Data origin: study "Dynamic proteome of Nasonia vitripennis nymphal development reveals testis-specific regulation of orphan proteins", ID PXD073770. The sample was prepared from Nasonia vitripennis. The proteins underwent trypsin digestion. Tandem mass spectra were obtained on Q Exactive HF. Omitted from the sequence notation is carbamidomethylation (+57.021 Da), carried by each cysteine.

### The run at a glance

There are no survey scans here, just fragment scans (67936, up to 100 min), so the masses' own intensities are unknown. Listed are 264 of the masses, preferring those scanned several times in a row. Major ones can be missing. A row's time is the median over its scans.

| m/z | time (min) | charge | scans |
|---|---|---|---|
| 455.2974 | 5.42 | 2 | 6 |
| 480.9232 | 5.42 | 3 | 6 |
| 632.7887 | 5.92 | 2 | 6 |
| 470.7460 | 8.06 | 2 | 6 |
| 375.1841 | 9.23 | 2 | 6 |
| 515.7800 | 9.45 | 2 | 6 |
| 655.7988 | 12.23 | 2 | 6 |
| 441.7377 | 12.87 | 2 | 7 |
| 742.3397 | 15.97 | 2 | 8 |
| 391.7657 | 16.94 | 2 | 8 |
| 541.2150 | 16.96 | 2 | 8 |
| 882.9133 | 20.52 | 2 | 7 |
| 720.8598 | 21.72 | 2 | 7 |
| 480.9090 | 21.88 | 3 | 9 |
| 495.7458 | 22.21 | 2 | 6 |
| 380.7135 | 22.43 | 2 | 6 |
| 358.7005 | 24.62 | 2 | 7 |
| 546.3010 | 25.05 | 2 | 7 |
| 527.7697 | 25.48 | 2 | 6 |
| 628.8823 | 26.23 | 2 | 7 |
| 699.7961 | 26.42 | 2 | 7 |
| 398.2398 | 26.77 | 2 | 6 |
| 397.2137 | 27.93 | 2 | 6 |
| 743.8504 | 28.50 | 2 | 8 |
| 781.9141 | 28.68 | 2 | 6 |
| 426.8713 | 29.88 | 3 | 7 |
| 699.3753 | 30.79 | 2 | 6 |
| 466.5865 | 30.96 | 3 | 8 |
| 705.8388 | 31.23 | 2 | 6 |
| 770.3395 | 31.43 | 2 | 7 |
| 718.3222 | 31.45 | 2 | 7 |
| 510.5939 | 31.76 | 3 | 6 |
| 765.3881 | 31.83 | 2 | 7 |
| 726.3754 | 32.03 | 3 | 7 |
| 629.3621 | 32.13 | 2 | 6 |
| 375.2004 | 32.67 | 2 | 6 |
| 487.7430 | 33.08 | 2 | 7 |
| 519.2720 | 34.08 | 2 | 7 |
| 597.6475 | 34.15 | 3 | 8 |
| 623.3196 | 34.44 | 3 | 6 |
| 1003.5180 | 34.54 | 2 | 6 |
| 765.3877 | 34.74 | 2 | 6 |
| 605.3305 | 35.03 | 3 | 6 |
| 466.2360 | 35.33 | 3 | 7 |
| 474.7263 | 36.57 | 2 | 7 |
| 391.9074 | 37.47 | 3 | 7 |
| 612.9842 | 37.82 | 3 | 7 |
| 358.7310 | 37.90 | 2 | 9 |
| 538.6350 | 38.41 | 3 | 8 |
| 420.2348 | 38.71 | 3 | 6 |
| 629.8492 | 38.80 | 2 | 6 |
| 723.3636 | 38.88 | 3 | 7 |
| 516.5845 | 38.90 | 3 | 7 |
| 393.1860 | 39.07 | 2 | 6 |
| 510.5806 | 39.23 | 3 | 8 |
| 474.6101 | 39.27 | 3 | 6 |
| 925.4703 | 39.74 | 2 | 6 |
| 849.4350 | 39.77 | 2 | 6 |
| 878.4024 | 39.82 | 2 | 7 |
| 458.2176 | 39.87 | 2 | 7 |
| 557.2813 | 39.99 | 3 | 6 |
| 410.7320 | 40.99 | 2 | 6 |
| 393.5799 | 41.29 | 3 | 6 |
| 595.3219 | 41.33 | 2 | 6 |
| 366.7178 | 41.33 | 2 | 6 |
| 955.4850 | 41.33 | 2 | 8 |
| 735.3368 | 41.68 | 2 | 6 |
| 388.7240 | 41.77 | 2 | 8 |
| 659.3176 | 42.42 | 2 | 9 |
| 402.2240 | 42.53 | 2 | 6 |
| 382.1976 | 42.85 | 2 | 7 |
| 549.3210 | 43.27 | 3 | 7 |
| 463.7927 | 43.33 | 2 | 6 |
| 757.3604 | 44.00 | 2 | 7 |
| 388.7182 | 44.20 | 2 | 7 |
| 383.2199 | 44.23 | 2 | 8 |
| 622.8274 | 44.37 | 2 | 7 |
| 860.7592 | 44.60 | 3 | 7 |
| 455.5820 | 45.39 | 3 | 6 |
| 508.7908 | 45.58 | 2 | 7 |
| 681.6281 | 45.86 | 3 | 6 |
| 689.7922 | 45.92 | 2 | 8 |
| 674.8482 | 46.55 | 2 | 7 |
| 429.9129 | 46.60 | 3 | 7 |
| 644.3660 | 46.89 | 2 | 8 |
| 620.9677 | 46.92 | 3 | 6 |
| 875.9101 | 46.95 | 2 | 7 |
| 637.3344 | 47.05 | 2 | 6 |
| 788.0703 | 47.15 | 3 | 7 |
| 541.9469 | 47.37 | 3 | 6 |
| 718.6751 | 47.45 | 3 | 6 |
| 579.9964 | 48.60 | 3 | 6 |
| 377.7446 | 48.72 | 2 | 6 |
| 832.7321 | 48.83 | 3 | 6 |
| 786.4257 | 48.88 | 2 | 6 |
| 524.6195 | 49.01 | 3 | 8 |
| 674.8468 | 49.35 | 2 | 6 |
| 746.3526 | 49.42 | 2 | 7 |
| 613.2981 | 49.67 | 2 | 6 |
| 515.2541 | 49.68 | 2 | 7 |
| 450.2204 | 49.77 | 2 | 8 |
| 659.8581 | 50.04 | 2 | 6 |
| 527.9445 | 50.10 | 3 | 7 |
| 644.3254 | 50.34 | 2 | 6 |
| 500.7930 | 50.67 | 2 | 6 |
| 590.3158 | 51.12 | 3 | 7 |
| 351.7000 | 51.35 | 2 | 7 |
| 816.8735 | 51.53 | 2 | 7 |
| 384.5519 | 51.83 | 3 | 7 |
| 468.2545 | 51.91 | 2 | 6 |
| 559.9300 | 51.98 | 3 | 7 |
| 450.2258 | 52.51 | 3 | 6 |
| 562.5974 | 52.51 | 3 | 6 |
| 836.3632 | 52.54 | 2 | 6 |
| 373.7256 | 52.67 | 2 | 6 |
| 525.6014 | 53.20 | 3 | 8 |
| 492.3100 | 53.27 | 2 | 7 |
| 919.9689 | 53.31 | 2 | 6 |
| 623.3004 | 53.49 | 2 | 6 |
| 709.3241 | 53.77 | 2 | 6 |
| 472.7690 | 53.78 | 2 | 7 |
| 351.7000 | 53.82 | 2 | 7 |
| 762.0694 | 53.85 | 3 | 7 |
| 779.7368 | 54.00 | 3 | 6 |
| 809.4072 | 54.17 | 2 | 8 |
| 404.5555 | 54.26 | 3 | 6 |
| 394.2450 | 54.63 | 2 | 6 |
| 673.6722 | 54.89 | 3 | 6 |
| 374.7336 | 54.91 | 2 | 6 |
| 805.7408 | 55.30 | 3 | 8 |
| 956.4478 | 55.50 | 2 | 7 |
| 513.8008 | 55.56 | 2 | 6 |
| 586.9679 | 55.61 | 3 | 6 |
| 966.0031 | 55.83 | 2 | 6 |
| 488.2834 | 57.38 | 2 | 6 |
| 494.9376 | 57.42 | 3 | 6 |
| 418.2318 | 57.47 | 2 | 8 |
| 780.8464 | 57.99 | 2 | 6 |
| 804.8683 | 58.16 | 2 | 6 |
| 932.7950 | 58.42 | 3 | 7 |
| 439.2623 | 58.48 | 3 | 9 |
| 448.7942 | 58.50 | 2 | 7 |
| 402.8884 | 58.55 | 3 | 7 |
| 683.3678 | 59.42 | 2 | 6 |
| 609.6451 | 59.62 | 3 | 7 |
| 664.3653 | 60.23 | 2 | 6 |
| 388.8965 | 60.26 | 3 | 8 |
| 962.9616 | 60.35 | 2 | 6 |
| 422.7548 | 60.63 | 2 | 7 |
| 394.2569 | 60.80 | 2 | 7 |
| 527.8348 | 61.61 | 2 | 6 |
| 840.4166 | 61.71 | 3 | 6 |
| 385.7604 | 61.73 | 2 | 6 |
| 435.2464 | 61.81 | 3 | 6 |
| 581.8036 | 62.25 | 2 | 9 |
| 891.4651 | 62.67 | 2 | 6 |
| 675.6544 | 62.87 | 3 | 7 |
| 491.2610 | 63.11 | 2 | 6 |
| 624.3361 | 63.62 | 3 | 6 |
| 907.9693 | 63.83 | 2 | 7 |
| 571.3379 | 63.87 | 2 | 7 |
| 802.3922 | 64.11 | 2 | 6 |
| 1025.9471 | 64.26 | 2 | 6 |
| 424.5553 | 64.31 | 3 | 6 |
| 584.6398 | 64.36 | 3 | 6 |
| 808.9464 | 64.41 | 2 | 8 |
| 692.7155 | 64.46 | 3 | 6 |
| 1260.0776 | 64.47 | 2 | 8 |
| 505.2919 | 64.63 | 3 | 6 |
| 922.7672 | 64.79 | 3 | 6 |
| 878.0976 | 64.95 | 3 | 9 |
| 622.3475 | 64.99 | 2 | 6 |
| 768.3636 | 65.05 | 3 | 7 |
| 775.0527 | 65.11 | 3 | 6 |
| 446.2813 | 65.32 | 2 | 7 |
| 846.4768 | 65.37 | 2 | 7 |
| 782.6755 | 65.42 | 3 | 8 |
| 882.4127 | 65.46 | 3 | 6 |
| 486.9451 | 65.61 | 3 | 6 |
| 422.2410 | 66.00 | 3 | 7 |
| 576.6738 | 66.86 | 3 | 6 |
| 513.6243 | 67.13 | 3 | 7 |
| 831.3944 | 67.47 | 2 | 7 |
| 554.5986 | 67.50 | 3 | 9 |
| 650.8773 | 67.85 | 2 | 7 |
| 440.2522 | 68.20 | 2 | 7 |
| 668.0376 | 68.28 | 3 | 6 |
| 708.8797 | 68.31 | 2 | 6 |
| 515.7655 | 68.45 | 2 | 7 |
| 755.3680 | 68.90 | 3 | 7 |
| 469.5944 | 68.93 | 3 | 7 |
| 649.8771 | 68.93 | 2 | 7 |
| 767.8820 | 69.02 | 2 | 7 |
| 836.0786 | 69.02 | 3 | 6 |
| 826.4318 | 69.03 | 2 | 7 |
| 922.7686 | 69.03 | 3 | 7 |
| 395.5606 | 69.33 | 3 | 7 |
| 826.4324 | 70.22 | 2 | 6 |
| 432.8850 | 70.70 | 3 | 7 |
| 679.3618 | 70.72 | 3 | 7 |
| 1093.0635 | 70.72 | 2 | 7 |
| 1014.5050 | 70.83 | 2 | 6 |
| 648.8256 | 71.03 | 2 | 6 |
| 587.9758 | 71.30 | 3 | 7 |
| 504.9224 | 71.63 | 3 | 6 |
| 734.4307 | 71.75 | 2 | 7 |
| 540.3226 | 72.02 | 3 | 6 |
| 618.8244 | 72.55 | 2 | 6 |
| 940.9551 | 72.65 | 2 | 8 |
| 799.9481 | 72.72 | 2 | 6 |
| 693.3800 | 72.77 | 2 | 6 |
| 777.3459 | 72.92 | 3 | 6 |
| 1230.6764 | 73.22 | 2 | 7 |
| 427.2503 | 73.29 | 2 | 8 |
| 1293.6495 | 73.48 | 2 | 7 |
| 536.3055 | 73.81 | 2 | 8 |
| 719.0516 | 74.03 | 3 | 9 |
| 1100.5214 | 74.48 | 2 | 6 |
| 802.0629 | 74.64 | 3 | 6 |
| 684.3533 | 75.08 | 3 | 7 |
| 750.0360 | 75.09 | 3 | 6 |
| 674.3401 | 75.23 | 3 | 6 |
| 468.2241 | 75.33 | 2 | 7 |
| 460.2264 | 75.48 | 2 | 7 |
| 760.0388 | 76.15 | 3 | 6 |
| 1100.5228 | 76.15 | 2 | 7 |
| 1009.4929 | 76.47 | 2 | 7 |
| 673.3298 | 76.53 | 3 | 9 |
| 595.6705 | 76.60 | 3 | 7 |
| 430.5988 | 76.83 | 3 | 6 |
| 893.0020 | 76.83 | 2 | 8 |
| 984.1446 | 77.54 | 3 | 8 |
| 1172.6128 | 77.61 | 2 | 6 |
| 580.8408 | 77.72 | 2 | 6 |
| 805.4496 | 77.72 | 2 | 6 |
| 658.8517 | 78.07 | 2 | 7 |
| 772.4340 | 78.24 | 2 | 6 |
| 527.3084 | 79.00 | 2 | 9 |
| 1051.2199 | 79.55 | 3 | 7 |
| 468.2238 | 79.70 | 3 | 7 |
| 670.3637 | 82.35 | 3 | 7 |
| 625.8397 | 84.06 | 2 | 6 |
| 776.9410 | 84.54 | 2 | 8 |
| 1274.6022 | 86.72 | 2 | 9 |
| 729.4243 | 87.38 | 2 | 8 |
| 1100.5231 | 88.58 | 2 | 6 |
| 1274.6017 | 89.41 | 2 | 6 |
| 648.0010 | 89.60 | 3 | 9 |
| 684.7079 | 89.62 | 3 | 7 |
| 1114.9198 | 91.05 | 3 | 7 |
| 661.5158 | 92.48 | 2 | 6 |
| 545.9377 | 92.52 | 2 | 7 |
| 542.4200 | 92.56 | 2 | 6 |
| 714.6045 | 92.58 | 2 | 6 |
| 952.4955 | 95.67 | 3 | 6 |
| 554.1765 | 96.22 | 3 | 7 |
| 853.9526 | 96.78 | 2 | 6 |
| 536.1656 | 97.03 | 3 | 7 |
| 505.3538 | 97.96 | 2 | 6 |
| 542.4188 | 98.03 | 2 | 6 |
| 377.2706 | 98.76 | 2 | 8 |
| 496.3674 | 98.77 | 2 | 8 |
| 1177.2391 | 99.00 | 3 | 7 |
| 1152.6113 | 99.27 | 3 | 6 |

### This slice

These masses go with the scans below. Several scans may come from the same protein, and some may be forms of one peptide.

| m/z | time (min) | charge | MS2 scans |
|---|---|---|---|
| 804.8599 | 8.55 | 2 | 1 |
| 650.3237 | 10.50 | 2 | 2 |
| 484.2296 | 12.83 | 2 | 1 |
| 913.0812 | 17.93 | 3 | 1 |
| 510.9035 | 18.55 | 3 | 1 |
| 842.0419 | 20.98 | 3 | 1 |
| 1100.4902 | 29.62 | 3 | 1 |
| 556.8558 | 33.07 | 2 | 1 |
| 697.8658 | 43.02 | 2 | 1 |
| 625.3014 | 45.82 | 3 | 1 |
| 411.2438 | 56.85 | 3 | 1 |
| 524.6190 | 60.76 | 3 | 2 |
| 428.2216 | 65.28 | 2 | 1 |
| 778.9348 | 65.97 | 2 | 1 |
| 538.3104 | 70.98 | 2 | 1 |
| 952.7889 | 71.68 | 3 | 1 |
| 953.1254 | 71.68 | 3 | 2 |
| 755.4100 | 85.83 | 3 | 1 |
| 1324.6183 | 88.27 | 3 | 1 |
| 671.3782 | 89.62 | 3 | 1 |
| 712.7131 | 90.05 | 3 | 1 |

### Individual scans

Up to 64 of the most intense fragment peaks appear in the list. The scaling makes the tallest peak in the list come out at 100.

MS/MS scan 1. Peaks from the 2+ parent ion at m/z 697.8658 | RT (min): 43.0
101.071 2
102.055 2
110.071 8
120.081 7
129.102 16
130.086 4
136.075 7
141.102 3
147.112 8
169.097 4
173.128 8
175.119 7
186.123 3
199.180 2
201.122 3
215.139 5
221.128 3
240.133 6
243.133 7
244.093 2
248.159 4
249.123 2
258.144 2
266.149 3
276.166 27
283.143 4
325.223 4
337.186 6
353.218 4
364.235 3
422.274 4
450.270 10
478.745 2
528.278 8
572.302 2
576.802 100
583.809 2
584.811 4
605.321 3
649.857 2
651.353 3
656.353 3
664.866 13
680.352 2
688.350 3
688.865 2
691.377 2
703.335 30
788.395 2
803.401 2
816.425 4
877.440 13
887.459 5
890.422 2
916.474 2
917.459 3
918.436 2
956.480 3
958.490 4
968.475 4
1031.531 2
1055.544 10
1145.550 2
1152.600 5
Interpreted peaks: 175.119 (y1 +R), 276.166 (y2 +T), 703.335 (y6), 816.425 (y7 +I), 887.459 (y8 +A), 958.490 (y9 +A), 1055.544 (y10 +P), 528.278 (y10++), 1152.600 (y11 +P), 576.802 (y11++), 243.133 (b2 +IE), 215.139 (a2), 688.865 (p-H2O++), 141.102 (internal PA-CO), 169.097 (internal PA), 240.133 (internal PAA), 244.093 (internal QD), 266.149 (internal PPA), 337.186 (internal PPAA), 353.218 (internal PAAI), 450.270 (internal PPAAI), 101.071 (imm(Q)), 102.055 (imm(E))
What it could be:
* IEPPAAIPSQDTR: high, 99%

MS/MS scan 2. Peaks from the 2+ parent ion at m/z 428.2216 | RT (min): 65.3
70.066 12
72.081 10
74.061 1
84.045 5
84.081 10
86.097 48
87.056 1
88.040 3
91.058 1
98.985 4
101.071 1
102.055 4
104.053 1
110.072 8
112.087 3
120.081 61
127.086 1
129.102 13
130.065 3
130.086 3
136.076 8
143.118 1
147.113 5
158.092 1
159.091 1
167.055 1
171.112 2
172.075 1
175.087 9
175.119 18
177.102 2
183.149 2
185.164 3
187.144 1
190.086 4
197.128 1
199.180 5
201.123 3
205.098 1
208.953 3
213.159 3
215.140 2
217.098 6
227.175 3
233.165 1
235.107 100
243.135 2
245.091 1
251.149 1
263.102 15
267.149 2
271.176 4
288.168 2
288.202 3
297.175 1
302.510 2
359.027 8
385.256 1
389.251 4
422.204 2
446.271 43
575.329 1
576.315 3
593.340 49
Interpreted peaks: 175.119 (y1 +R), 288.202 (y2 +I), 389.251 (y3 +T), 446.271 (y4 +G), 593.340 (y5 +F), 297.175 (y5++), 263.102 (b2 +DF), 158.092 (y1-NH3), 271.176 (y2-NH3), 575.329 (y5-H2O), 576.315 (y5-NH3), 288.168 (y5-H2O++), 245.091 (b2-H2O), 88.040 (a1), 235.107 (a2), 177.102 (internal FG-CO), 187.144 (internal TI-CO), 197.128 (internal TI-H2O), 205.098 (internal FG), 215.140 (internal TI), 74.061 (imm(T)), 86.097 (imm(L/I)), 112.087 (imm(R-NH3)), 120.081 (imm(F))
What it could be:
* DFFGTIR: high, 99%

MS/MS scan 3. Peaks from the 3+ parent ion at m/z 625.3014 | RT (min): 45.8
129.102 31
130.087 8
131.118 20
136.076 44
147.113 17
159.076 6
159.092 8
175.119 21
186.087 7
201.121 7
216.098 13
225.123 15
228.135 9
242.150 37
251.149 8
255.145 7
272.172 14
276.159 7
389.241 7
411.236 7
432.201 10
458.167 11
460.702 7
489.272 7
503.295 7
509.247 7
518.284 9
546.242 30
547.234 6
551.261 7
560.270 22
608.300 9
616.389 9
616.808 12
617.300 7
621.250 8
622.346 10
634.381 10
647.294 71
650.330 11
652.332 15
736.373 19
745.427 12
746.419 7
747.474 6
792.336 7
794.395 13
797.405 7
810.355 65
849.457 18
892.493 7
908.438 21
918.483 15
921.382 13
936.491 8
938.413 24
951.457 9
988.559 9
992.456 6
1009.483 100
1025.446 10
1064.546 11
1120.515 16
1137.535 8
Interpreted peaks: 175.119 (y1 +R), 272.172 (y2 +P), 432.201 (y3 +C), 546.242 (y4 +N), 647.294 (y5 +T), 810.355 (y6 +Y), 938.413 (y7 +Q), 1025.446 (y8 +S), 159.076 (b2 +GT), 509.247 (b5 +NVH), 736.373 (b7 +LN), 849.457 (b8 +L), 936.491 (b9 +S), 1064.546 (b10 +Q), 255.145 (y2-NH3), 921.382 (y7-NH3), 460.702 (y7-H2O++), 1120.515 (y9-H2O), 918.483 (b9-H2O), 201.121 (internal LS), 216.098 (internal TN), 228.135 (internal LN), 251.149 (internal HL), 136.076 (imm(Y))
What it could be:
* GTNVHLNLSQYTNCPR: high, 99%

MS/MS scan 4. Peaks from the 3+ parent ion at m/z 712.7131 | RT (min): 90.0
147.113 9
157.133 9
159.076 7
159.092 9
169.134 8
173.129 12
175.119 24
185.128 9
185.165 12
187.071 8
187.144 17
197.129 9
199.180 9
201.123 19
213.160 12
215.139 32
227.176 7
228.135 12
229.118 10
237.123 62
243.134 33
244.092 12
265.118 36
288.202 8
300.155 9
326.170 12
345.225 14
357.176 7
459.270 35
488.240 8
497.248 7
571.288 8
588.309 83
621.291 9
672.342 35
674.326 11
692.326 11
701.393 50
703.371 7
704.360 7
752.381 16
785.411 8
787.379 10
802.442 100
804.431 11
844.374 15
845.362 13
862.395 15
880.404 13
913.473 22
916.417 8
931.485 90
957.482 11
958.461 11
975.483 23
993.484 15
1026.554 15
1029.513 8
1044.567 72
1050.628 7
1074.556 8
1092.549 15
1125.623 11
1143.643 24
Interpreted peaks: 175.119 (y1 +R), 288.202 (y2 +I), 345.225 (y3 +G), 459.270 (y4 +N), 588.309 (y5 +E), 701.393 (y6 +L), 802.442 (y7 +T), 931.485 (y8 +E), 1044.567 (y9 +L), 1143.643 (y10 +V), 265.118 (b2 +TY), 621.291 (b5 +INE), 692.326 (b6 +A), 880.404 (b8 +ST), 993.484 (b9 +L), 1092.549 (b10 +V), 571.288 (y5-NH3), 785.411 (y7-NH3), 913.473 (y8-H2O), 1026.554 (y9-H2O), 1125.623 (y10-H2O), 862.395 (b8-H2O), 975.483 (b9-H2O), 1074.556 (b10-H2O), 237.123 (a2), 159.076 (internal AS), 185.165 (internal LV-CO), 187.144 (internal TL-CO), 197.129 (internal TL-H2O), 213.160 (internal LV), 215.139 (internal TL), 228.135 (internal IN), 243.134 (internal LE), 244.092 (internal NE), 357.176 (internal INE)
What it could be:
* TYINEASTLVLETLENGIR: high, 99%

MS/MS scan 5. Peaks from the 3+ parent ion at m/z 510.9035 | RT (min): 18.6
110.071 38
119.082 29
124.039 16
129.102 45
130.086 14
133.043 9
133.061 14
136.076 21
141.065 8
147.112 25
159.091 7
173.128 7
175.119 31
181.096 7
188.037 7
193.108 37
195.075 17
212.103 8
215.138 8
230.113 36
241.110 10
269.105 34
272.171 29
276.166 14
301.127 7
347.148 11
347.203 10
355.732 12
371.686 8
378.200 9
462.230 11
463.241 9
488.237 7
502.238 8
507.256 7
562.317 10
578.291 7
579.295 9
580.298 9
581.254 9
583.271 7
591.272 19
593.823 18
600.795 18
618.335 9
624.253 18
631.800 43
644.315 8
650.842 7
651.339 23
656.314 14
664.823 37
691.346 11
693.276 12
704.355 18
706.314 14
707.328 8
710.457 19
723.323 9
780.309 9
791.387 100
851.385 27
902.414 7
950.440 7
Interpreted peaks: 175.119 (y1 +R), 463.241 (y3 +CK), 562.317 (y4 +V), 691.346 (y5 +E), 851.385 (y6 +C), 950.440 (y7 +V), 583.271 (y10++ +GGT), 631.800 (y11++ +P), 269.105 (b2 +HM), 581.254 (b6), 241.110 (a2), 212.103 (internal PGG), 110.071 (imm(H)), 133.043 (imm(C(cam)))
What it could be:
* HMPGGTVCEVCKR: high, 99%
Likely also present: TQSLEDTAR (2+, m/z 510.75): 230.113 (b2), 347.203 (y3), 462.230 (y4), 591.272 (y5), 704.355 (y6), 791.387 (y7)

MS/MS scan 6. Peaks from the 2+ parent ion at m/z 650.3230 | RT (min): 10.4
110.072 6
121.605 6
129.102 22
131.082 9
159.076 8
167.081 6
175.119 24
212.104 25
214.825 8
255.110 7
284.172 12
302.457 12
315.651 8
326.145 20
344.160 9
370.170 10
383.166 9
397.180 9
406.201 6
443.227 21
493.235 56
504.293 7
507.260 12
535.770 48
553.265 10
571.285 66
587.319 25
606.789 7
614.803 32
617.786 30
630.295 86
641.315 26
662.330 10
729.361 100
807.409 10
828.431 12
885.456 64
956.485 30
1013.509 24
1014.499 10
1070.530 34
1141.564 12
Interpreted peaks: 175.119 (y1 +R), 406.201 (y4 +SSG), 493.235 (y5 +S), 630.295 (y6 +H), 729.361 (y7 +V), 828.431 (y8 +V), 885.456 (y9 +G), 443.227 (y9++), 956.485 (y10 +A), 1013.509 (y11 +G), 507.260 (y11++), 1070.530 (y12 +G), 535.770 (y12++), 1141.564 (y13 +A), 614.803 (y14++ +S), 159.076 (b2 +AS), 344.160 (b5 +AGG), 571.285 (b8 +AGV), 807.409 (b10 +VH), 212.104 (b3-H2O), 326.145 (b5-H2O), 397.180 (b6-H2O), 553.265 (b8-H2O), 131.082 (a2), 641.315 (p-H2O++), 110.072 (imm(H))
What it could be:
* ASAGGAGVVHSSSGR: high, 99%

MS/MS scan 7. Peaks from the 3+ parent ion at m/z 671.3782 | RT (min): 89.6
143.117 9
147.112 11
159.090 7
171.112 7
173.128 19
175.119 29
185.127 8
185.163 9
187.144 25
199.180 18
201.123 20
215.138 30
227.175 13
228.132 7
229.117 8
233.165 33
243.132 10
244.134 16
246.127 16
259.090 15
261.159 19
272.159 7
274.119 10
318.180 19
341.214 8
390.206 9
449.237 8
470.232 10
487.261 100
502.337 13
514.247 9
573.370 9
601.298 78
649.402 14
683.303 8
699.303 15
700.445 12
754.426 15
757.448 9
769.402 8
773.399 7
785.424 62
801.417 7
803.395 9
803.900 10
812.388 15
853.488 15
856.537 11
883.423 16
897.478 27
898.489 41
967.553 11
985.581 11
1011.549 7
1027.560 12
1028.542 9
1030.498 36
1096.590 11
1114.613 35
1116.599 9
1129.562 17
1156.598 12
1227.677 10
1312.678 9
Interpreted peaks: 175.119 (y1 +R), 390.206 (y3 +SQ), 487.261 (y4 +P), 244.134 (y4++), 601.298 (y5 +N), 785.424 (y7 +LA), 1027.560 (y9 +EL), 1156.598 (y10 +E), 1312.678 (y12 +GV), 261.159 (b2 +FL), 318.180 (b3 +G), 700.445 (b7), 757.448 (b8 +G), 856.537 (b9 +V), 985.581 (b10 +E), 1114.613 (b11 +E), 1227.677 (b12 +L), 470.232 (y4-NH3), 967.553 (b10-H2O), 1096.590 (b11-H2O), 233.165 (a2), 143.117 (internal LG-CO), 171.112 (internal LG), 185.127 (internal LA), 199.180 (internal LL-CO), 201.123 (internal VE-CO), 215.138 (internal EL-CO), 227.175 (internal LL), 228.132 (internal GLG), 229.117 (internal VE), 243.132 (internal EL), 259.090 (internal EE)
What it could be:
* FLGLGIVGVEELLANPSQR: high, 99%

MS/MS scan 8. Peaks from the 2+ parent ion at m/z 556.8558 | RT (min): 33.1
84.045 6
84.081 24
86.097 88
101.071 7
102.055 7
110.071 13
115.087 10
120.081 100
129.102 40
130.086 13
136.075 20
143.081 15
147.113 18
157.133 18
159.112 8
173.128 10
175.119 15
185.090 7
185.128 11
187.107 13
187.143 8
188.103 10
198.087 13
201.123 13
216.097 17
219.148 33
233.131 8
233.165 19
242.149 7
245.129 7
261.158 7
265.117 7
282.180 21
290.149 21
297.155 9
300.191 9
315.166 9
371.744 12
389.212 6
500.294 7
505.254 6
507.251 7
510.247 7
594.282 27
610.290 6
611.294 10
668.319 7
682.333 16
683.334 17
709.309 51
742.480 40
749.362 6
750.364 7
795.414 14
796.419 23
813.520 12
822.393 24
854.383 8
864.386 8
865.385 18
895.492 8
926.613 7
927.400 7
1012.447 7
Interpreted peaks: 147.113 (y1 +K), 742.480 (y7), 371.744 (y7++), 813.520 (y8 +A), 187.107 (b2 +VS), 300.191 (b3 +L), 129.102 (y1-H2O), 130.086 (y1-NH3), 282.180 (b3-H2O), 159.112 (a2), 84.081 (imm(K-NH3)), 86.097 (imm(L/I))
What it could be:
* VSLAPVGTIKK: fairly high, 90%

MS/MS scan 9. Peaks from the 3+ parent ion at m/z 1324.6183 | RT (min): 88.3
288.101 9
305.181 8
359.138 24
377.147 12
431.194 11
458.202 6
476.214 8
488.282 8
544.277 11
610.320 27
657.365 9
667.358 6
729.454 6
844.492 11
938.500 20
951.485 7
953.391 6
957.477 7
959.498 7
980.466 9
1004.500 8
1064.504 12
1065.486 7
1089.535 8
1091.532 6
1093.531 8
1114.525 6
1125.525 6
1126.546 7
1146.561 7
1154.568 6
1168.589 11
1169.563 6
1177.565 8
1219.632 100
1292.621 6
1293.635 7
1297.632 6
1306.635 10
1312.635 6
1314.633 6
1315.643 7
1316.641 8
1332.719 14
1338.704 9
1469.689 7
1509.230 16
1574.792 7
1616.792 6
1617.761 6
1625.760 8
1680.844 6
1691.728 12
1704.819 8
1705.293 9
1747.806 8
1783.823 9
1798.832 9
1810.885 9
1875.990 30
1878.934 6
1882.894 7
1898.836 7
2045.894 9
Interpreted peaks: 729.454 (y6), 844.492 (y7 +D), 959.498 (y8 +D), 1219.632 (y10 +PY), 610.320 (y10++), 1332.719 (y11 +I), 1875.990 (y16), 938.500 (y16++), 1154.568 (y20++), 1509.230 (y27++), 1747.806 (y32++), 377.147 (b4), 476.214 (b5 +V), 953.391 (b10), 288.101 (b3-H2O), 359.138 (b4-H2O), 458.202 (b5-H2O), 431.194 (internal PGFE), 544.277 (internal PGFEI)
What it could be:
* SMSAVSSSTDPSSYAGFGPFMPGFEIIPYDDLEALRK at M+2: fairly high, 90%

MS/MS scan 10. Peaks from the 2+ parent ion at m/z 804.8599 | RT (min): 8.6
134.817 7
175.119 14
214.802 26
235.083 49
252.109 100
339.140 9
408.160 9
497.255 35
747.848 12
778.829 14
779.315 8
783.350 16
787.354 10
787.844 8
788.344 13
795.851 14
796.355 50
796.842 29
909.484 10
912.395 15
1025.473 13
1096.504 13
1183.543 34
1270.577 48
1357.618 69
Interpreted peaks: 175.119 (y1 +R), 497.255 (y4 +ANH), 783.350 (y7 +NGD), 912.395 (y8 +E), 1025.473 (y9 +L), 1096.504 (y10 +A), 1183.543 (y11 +S), 1270.577 (y12 +S), 1357.618 (y13 +S), 747.848 (y14++ +H), 252.109 (b2 +NH), 339.140 (b3 +S), 235.083 (b2-NH3), 408.160 (b4-H2O), 795.851 (p-H2O++), 796.355 (p-NH3++)
What it could be:
* NHSSSALENGDANHR: high, 99%

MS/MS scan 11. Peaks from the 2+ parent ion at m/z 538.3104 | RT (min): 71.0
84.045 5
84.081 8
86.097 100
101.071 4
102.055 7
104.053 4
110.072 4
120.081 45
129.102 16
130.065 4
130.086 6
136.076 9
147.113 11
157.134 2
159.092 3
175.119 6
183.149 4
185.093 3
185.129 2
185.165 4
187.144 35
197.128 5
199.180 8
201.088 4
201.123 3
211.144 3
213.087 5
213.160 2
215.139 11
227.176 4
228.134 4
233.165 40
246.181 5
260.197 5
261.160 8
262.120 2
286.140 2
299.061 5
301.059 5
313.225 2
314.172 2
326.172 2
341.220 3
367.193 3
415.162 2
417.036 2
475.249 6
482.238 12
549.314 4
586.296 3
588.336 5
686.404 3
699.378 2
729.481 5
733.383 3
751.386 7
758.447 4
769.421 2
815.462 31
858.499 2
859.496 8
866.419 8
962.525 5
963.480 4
Interpreted peaks: 147.113 (y1 +K), 246.181 (y2 +V), 475.249 (y4 +ND), 588.336 (y5 +I), 758.447 (y7 +GL), 815.462 (y8 +G), 962.525 (y9 +F), 261.160 (b2 +LF), 129.102 (y1-H2O), 130.086 (y1-NH3), 233.165 (a2), 199.180 (internal LI-CO), 227.176 (internal LI), 228.134 (internal IN), 262.120 (internal FGG), 341.220 (internal LIN), 84.081 (imm(K-NH3)), 86.097 (imm(L/I)), 120.081 (imm(F))
What it could be:
* LFGGLINDVK: high, 99%

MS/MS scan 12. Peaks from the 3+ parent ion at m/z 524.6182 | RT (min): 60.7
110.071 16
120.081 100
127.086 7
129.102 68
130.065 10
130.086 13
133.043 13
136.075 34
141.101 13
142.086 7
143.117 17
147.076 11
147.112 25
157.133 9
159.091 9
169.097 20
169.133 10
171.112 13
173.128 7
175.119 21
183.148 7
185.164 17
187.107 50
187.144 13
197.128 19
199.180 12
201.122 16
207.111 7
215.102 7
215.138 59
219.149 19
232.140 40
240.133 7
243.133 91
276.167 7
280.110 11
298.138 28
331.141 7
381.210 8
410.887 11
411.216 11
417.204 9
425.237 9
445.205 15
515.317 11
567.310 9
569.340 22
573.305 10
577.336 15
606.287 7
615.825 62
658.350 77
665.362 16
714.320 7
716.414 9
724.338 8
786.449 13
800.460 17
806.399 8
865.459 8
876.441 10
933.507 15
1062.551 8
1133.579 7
Interpreted peaks: 175.119 (y1 +R), 232.140 (y2 +G), 658.350 (y6), 786.449 (y7 +K), 933.507 (y8 +F), 1062.551 (y9 +E), 1133.579 (y10 +A), 567.310 (y10++), 615.825 (y11++ +P), 410.887 (y11+++), 665.362 (y12++ +V), 243.133 (b2 +LE), 215.138 (a2), 141.101 (internal PA-CO), 169.097 (internal PA), 169.133 (internal VP-CO), 197.128 (internal VP), 276.167 (internal FK), 298.138 (internal PAE), 445.205 (internal PAEF), 573.305 (internal PAEFK), 120.081 (imm(F))
What it could be:
* LEVPAEFKPTLDGR: high, 99%

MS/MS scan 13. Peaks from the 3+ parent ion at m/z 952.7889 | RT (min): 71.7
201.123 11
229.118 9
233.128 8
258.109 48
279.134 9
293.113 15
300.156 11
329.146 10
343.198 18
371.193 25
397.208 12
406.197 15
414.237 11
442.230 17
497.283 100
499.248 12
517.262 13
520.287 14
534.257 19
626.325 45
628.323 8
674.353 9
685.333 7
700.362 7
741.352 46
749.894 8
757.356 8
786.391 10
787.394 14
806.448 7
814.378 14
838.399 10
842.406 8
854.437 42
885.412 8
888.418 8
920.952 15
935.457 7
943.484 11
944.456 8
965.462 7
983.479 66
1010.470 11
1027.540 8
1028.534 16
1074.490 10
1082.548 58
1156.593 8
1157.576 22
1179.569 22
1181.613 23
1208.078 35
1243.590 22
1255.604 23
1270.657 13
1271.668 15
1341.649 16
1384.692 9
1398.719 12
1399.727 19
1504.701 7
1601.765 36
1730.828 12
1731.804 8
Interpreted peaks: 497.283 (y4), 626.325 (y5 +E), 741.352 (y6 +D), 854.437 (y7 +L), 983.479 (y8 +E), 1082.548 (y9 +V), 1181.613 (y10 +V), 1341.649 (y11 +C), 1504.701 (y12 +Y), 1601.765 (y13 +P), 1074.490 (y17++), 1179.569 (y19++ +PL), 1208.078 (y20++ +G), 1243.590 (y21++ +A), 258.109 (b3 +AAD), 371.193 (b4 +L), 442.230 (b5 +A), 499.248 (b6 +G), 1255.604 (b12), 965.462 (y8-H2O), 920.952 (y15-H2O++), 343.198 (a4), 414.237 (a5), 201.123 (internal DL-CO), 229.118 (internal DL), 300.156 (internal ADL), 397.208 (internal GPLE), 757.356 (internal PLECKE)
What it could be:
* AADLAGPLECKEPYCVVELDEPPQR: high, 99%

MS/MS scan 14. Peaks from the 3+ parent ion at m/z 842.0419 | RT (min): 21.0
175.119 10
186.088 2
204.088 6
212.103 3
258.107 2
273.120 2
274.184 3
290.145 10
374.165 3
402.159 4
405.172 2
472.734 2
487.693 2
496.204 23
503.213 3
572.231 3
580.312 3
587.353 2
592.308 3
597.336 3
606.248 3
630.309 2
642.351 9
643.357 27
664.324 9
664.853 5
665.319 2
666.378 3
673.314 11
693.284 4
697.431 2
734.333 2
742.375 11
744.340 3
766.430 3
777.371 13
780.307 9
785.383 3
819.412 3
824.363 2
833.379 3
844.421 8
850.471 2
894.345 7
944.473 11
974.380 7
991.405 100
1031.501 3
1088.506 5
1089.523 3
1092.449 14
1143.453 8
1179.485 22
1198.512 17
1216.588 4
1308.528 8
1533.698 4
Interpreted peaks: 175.119 (y1 +R), 290.145 (y2 +D), 405.172 (y3 +D), 606.248 (y5 +NS), 693.284 (y6 +S), 780.307 (y7 +S), 894.345 (y8 +N), 991.405 (y9 +P), 496.204 (y9++), 1092.449 (y10 +T), 1179.485 (y11 +S), 1308.528 (y12 +E), 630.309 (b6), 744.340 (b7 +N), 944.473 (b9 +VT), 472.734 (b9++), 1031.501 (b10 +S), 1088.506 (b11 +G), 1216.588 (b12 +Q), 673.314 (b13++ +E), 1533.698 (b15 +ST), 273.120 (y2-NH3), 974.380 (y9-NH3), 487.693 (y9-NH3++), 186.088 (internal GQ), 212.103 (internal PN), 258.107 (internal QE), 374.165 (internal TSGQ), 402.159 (internal SGQE)
What it could be:
* LGDKDTNVTSGQESTPNSSNSDDR: high, 99%

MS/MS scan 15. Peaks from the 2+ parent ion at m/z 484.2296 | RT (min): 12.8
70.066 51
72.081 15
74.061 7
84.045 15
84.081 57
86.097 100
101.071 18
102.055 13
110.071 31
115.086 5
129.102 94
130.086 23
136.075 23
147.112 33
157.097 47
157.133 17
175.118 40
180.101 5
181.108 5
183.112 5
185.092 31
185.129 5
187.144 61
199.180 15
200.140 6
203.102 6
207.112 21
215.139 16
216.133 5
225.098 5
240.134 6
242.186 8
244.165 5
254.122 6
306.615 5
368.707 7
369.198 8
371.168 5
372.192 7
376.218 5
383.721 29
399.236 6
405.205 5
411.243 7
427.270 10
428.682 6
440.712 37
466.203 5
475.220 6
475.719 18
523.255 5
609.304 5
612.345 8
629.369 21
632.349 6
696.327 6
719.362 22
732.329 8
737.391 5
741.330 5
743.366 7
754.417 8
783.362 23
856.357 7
Interpreted peaks: 175.118 (y1 +R), 609.304 (y5), 696.327 (y6 +S), 783.362 (y7 +S), 440.712 (y8++ +P), 185.092 (b2 +SP), 719.362 (y7-CH4SO), 157.097 (a2), 475.220 (p-H2O++), 475.719 (p-NH3++), 70.066 (imm(P)), 86.097 (imm(L/I))
What it could be:
* SPSSM[Oxidation]SISR: medium, 80%

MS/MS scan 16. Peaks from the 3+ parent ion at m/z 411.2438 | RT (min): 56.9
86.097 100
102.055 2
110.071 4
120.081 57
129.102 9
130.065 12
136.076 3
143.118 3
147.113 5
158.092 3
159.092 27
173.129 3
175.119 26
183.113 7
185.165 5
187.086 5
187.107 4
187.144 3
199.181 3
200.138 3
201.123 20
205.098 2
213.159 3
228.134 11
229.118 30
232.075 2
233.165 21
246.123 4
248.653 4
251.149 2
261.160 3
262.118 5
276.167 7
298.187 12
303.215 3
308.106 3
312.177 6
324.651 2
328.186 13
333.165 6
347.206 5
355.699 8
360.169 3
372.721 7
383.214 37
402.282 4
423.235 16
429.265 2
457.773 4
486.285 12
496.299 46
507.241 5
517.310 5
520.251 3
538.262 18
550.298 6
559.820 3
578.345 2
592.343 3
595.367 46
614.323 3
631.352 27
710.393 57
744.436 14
Relative to scan 11, the neutral mass is about 156.10 Da heavier. Shared peaks include that scan's b2. Shifted by that mass: that scan's y1 to 303.215 (y2 here), y2 to 402.282 (y3 here), y4 to 631.352 (y5 here), y5 to 744.436 (y6 here).
Interpreted peaks: 175.119 (y1 +R), 303.215 (y2 +K), 402.282 (y3 +V), 517.310 (y4 +D), 631.352 (y5 +N), 744.436 (y6 +I), 372.721 (y6++), 429.265 (y7++ +L), 457.773 (y8++ +G), 486.285 (y9++ +G), 559.820 (y10++ +F), 261.160 (b2 +LF), 158.092 (y1-NH3), 614.323 (y5-NH3), 233.165 (a2), 228.134 (internal GGL), 262.118 (internal FGG), 86.097 (imm(L/I)), 120.081 (imm(F))
What it could be:
* LFGGLINDVKR: high, 99%
Likely also present: KACFWDFTR (3+, m/z 410.86): 200.138 (b2), 276.167 (y2), 360.169 (b3), 423.235 (y3), 507.241 (b4), 538.262 (y4)

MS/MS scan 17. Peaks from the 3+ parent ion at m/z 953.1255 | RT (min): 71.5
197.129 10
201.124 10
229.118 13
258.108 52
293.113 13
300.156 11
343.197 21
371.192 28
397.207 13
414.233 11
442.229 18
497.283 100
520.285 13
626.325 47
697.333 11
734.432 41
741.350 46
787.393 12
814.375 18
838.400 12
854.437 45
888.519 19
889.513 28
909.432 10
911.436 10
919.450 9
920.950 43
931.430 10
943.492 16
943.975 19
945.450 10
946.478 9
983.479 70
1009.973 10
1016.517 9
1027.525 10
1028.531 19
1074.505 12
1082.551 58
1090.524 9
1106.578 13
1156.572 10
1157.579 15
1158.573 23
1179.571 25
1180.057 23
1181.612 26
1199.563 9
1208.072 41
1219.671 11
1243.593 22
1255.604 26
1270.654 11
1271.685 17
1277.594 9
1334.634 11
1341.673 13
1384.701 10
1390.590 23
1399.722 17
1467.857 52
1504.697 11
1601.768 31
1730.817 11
Interpreted peaks: 497.283 (y4), 626.325 (y5 +E), 741.350 (y6 +D), 854.437 (y7 +L), 983.479 (y8 +E), 1082.551 (y9 +V), 1181.612 (y10 +V), 1504.697 (y12 +YC), 1601.768 (y13 +P), 1730.817 (y14 +E), 1009.973 (y16++ +CK), 1074.505 (y17++ +E), 1179.571 (y19++ +PL), 1208.072 (y20++ +G), 1243.593 (y21++ +A), 258.108 (b3 +AAD), 371.192 (b4 +L), 442.229 (b5 +A), 1255.604 (b12), 1277.594 (b23++), 920.950 (y15-H2O++), 1199.563 (y20-NH3++), 1334.634 (b13-H2O), 343.197 (a4), 414.233 (a5), 201.124 (internal DL-CO), 229.118 (internal DL), 300.156 (internal ADL), 397.207 (internal GPLE)
What it could be:
* AADLAGPLECKEPYCVVELDEPPQR at M+1: high, 99%

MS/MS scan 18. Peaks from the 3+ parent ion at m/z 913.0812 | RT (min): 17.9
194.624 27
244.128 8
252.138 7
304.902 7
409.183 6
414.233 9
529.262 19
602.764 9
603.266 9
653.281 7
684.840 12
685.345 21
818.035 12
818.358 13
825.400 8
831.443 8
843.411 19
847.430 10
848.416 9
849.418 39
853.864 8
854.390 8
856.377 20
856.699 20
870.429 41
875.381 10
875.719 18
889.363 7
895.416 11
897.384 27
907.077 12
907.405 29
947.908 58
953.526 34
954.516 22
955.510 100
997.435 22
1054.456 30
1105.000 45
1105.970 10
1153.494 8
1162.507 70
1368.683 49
Interpreted peaks: 194.624 (y3++ +RGR), 252.138 (y4++ +D), 602.764 (y11++), 653.281 (y12++ +T), 853.864 (y16++), 897.384 (y17++ +S), 947.908 (y18++ +T), 997.435 (y19++ +V), 1054.456 (y20++ +N), 1105.000 (y21++ +T), 1162.507 (y22++ +D), 818.035 (y23+++ +K), 856.377 (y24+++ +D), 875.381 (y25+++ +G), 414.233 (b4), 529.262 (b5 +D), 843.411 (b8 +TNV), 889.363 (y8-NH3), 1153.494 (y22-H2O++), 825.400 (b8-H2O), 907.077 (p-H2O+++), 907.405 (p-NH3+++), 244.128 (internal DK), 603.266 (y11++ isotope), 875.719 (y25+++ isotope)
What it could be:
* LGDKDTNVTSGQESTPNSSNSDDRGR: fairly high, 90%

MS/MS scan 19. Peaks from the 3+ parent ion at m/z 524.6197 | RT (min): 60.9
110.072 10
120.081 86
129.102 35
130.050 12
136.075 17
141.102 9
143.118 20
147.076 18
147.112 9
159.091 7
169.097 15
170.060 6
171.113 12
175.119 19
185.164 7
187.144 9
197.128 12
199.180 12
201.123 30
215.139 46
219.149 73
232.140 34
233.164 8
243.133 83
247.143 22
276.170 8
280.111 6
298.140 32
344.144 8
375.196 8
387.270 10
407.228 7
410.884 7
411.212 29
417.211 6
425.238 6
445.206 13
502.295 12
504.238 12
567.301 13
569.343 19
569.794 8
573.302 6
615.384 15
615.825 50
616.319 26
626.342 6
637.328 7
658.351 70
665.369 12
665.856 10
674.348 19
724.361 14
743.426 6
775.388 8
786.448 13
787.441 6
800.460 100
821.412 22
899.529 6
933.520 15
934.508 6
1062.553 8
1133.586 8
Same precursor as scan 12 and at about the same time. The peaks in common include scan 12's y7, y8, y9, y10, y10++, y11++, y11+++ and y12++.
Interpreted peaks: 175.119 (y1 +R), 232.140 (y2 +G), 658.351 (y6), 786.448 (y7 +K), 933.520 (y8 +F), 1062.553 (y9 +E), 1133.586 (y10 +A), 567.301 (y10++), 615.825 (y11++ +P), 410.884 (y11+++), 665.369 (y12++ +V), 243.133 (b2 +LE), 215.139 (a2), 298.140 (internal PAE), 445.206 (internal PAEF), 573.302 (internal PAEFK), 120.081 (imm(F))
What it could be:
* LEVPAEFKPTLDGR: high, 99%

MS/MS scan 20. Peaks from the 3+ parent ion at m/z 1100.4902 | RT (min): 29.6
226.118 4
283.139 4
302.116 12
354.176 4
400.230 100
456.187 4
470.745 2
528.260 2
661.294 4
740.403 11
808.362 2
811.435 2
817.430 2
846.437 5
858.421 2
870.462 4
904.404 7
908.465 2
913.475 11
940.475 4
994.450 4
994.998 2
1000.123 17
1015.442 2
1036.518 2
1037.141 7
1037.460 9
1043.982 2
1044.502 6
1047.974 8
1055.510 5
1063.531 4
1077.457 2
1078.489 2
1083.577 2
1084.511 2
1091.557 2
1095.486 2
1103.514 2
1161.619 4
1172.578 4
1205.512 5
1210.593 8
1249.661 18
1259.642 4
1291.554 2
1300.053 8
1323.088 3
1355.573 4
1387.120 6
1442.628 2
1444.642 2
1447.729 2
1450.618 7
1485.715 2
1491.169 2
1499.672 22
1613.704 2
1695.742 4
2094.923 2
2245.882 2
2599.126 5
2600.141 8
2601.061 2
Interpreted peaks: 400.230 (y4), 740.403 (y7 +PKD), 811.435 (y8 +A), 940.475 (y9 +E), 470.745 (y9++), 1055.510 (y10 +D), 528.260 (y10++), 1442.628 (y15), 1499.672 (y16 +G), 1613.704 (y18 +GG), 2094.923 (y24), 1047.974 (y24++), 1323.088 (y31++), 1387.120 (y33++ +GA), 302.116 (b2 +[Acetyl]-MQ), 456.187 (b4 +PG), 1077.457 (b13), 1205.512 (b14 +Q), 1444.642 (b17 +PAA), 1450.618 (b34++), 1491.169 (y36-NH3++), 1355.573 (b16-H2O), 226.118 (internal QP), 283.139 (internal QPG), 354.176 (internal QPGA)
What it could be:
* [Acetyl]-MQPGAGAGGGGGHQPAAGGQGGGGGTGDDEAPKDPGAR: fairly high, 90%

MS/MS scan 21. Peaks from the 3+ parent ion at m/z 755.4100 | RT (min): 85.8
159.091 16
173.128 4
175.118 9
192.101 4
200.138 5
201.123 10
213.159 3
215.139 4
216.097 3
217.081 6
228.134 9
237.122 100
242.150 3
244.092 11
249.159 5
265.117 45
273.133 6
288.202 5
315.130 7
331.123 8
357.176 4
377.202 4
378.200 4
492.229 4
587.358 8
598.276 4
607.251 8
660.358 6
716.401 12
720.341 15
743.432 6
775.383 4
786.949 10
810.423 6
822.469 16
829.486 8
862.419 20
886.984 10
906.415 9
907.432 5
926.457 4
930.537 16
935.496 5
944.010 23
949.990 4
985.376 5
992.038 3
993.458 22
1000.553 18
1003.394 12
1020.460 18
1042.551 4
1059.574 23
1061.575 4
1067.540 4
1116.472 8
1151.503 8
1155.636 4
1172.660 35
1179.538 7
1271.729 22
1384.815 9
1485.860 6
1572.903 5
Relative to scan 4, this peptide measures about 128.09 Da heavier. Shared peaks include that scan's b2. Shifted by that mass: scan 4's y4 to 587.358 (y5 here), y5 to 716.401 (y6 here), y6 to 829.486 (y7 here), y7 to 930.537 (y8 here), y8 to 1059.574 (y9 here).
Interpreted peaks: 587.358 (y5), 716.401 (y6 +E), 829.486 (y7 +L), 930.537 (y8 +T), 1059.574 (y9 +E), 1172.660 (y10 +L), 1271.729 (y11 +V), 1384.815 (y12 +L), 1485.860 (y13 +T), 743.432 (y13++), 1572.903 (y14 +S), 786.949 (y14++), 822.469 (y15++ +A), 886.984 (y16++ +E), 944.010 (y17++ +N), 1000.553 (y18++ +I), 265.117 (b2 +TY), 378.200 (b3 +I), 200.138 (y3-NH3++), 1042.551 (y9-NH3), 1155.636 (y10-NH3), 935.496 (y17-NH3++), 992.038 (y18-NH3++), 237.122 (a2), 213.159 (internal LV), 215.139 (internal TL), 216.097 (internal NE-CO), 228.134 (internal IN), 244.092 (internal NE), 315.130 (internal NEA), 357.176 (internal INE)
What it could be:
* TYINEASTLVLETLENGIRK: high, 99%
Likely also present: TDNWMSDWWLR (2+, m/z 755.33): 175.118 (y1), 217.081 (b2), 288.202 (y2), 331.123 (b3), 660.358 (y4), 775.383 (y5), 862.419 (y6), 993.458 (y7), 1179.538 (y8)

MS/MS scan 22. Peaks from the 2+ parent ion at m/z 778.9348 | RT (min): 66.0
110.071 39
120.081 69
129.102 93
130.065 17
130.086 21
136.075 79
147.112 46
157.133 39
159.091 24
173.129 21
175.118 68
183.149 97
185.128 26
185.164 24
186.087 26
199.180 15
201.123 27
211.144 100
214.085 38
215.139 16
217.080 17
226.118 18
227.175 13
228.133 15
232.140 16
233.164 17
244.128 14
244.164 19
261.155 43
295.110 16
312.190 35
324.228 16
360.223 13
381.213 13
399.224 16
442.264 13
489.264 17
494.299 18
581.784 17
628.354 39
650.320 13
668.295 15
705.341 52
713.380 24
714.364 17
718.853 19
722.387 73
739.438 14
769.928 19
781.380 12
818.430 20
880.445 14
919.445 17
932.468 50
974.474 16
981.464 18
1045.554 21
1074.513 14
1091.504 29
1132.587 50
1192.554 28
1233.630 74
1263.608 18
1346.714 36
Interpreted peaks: 147.112 (y1 +K), 261.155 (y2 +N), 360.223 (y3 +V), 489.264 (y4 +E), 705.341 (y6 +SE), 818.430 (y7 +I), 932.468 (y8 +N), 1045.554 (y9 +I), 1132.587 (y10 +S), 1233.630 (y11 +T), 1346.714 (y12 +L), 722.387 (y13++ +P), 211.144 (b2 +IP), 324.228 (b3 +L), 739.438 (b7), 129.102 (y1-H2O), 130.086 (y1-NH3), 244.128 (y2-NH3), 713.380 (y13-H2O++), 494.299 (b5-H2O), 183.149 (a2), 769.928 (p-H2O++), 173.129 (internal SI-CO), 201.123 (internal SI), 215.139 (internal LT), 217.080 (internal SE), 228.133 (internal IN), 312.190 (internal PLT), 399.224 (internal PLTS)
What it could be:
* IPLTSINISEEVNK: fairly high, 90%

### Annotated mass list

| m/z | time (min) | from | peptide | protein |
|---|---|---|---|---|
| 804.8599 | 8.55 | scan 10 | NHSSSALENGDANHR | Anion exchange protein (A0A7M7J5V2) |
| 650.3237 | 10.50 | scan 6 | ASAGGAGVVHSSSGR | Uncharacterized protein (A0A7M7HB69) |
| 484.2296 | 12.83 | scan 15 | SPSSM[Oxidation]SISR (uncertain) | Anion exchange protein (A0A7M7J5V2), if the peptide is right |
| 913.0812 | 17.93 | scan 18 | LGDKDTNVTSGQESTPNSSNSDDRGR | Uncharacterized protein (A0A7M7HB69) |
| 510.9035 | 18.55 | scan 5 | HMPGGTVCEVCKR | Uncharacterized protein (A0A7M7HB69) |
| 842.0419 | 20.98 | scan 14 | LGDKDTNVTSGQESTPNSSNSDDR | Uncharacterized protein (A0A7M7HB69) |
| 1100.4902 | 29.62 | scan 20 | [Acetyl]-MQPGAGAGGGGGHQPAAGGQGGGGGTGDDEAPKDPGAR | Anion exchange protein (A0A7M7J5V2) |
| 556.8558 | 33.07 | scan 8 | VSLAPVGTIKK | Uncharacterized protein (A0A7M7HB69) |
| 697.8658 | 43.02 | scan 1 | IEPPAAIPSQDTR | Anion exchange protein (A0A7M7J5V2) |
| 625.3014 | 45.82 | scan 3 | GTNVHLNLSQYTNCPR | Uncharacterized protein (A0A7M7HB69) |
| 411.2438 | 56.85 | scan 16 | LFGGLINDVKR | Anion exchange protein (A0A7M7J5V2) |
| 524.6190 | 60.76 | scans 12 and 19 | LEVPAEFKPTLDGR | Anion exchange protein (A0A7M7J5V2) |
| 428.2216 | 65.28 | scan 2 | DFFGTIR | Uncharacterized protein (A0A7M7HB69) |
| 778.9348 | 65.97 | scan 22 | IPLTSINISEEVNK | Anion exchange protein (A0A7M7J5V2) |
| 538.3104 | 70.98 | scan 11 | LFGGLINDVK | Anion exchange protein (A0A7M7J5V2) |
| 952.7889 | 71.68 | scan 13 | AADLAGPLECKEPYCVVELDEPPQR | Uncharacterized protein (A0A7M7HB69) |
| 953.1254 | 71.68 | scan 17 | AADLAGPLECKEPYCVVELDEPPQR at M+1 | Uncharacterized protein (A0A7M7HB69) |
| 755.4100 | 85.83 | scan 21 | TYINEASTLVLETLENGIRK | Uncharacterized protein (A0A7M7HB69) |
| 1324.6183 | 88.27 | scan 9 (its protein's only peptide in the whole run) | SMSAVSSSTDPSSYAGFGPFMPGFEIIPYDDLEALRK at M+2 | Ornithine aminotransferase (A0A7M7IW52) (rests on one peptide) |
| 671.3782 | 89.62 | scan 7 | FLGLGIVGVEELLANPSQR | Uncharacterized protein (A0A7M7HB69) |
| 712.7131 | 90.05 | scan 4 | TYINEASTLVLETLENGIR | Uncharacterized protein (A0A7M7HB69) |

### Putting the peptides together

- Scans 1, 10, 11, 12, 16, 19, 20 and 22: 7 peptides of Anion exchange protein (A0A7M7J5V2). These scans cover residues 11-48, 424-438, 560-572, 604-614, 901-914 and 1199-1212 of its 1296 residues. Scan 15 may belong here too.
- Scans 2, 3, 4, 5, 6, 7, 8, 13, 14, 17, 18 and 21: 11 peptides of Uncharacterized protein (A0A7M7HB69). These scans cover residues 148-162, 352-362, 383-398, 457-481, 524-542, 689-714, 721-727, 790-809 and 842-854 of its 913 residues.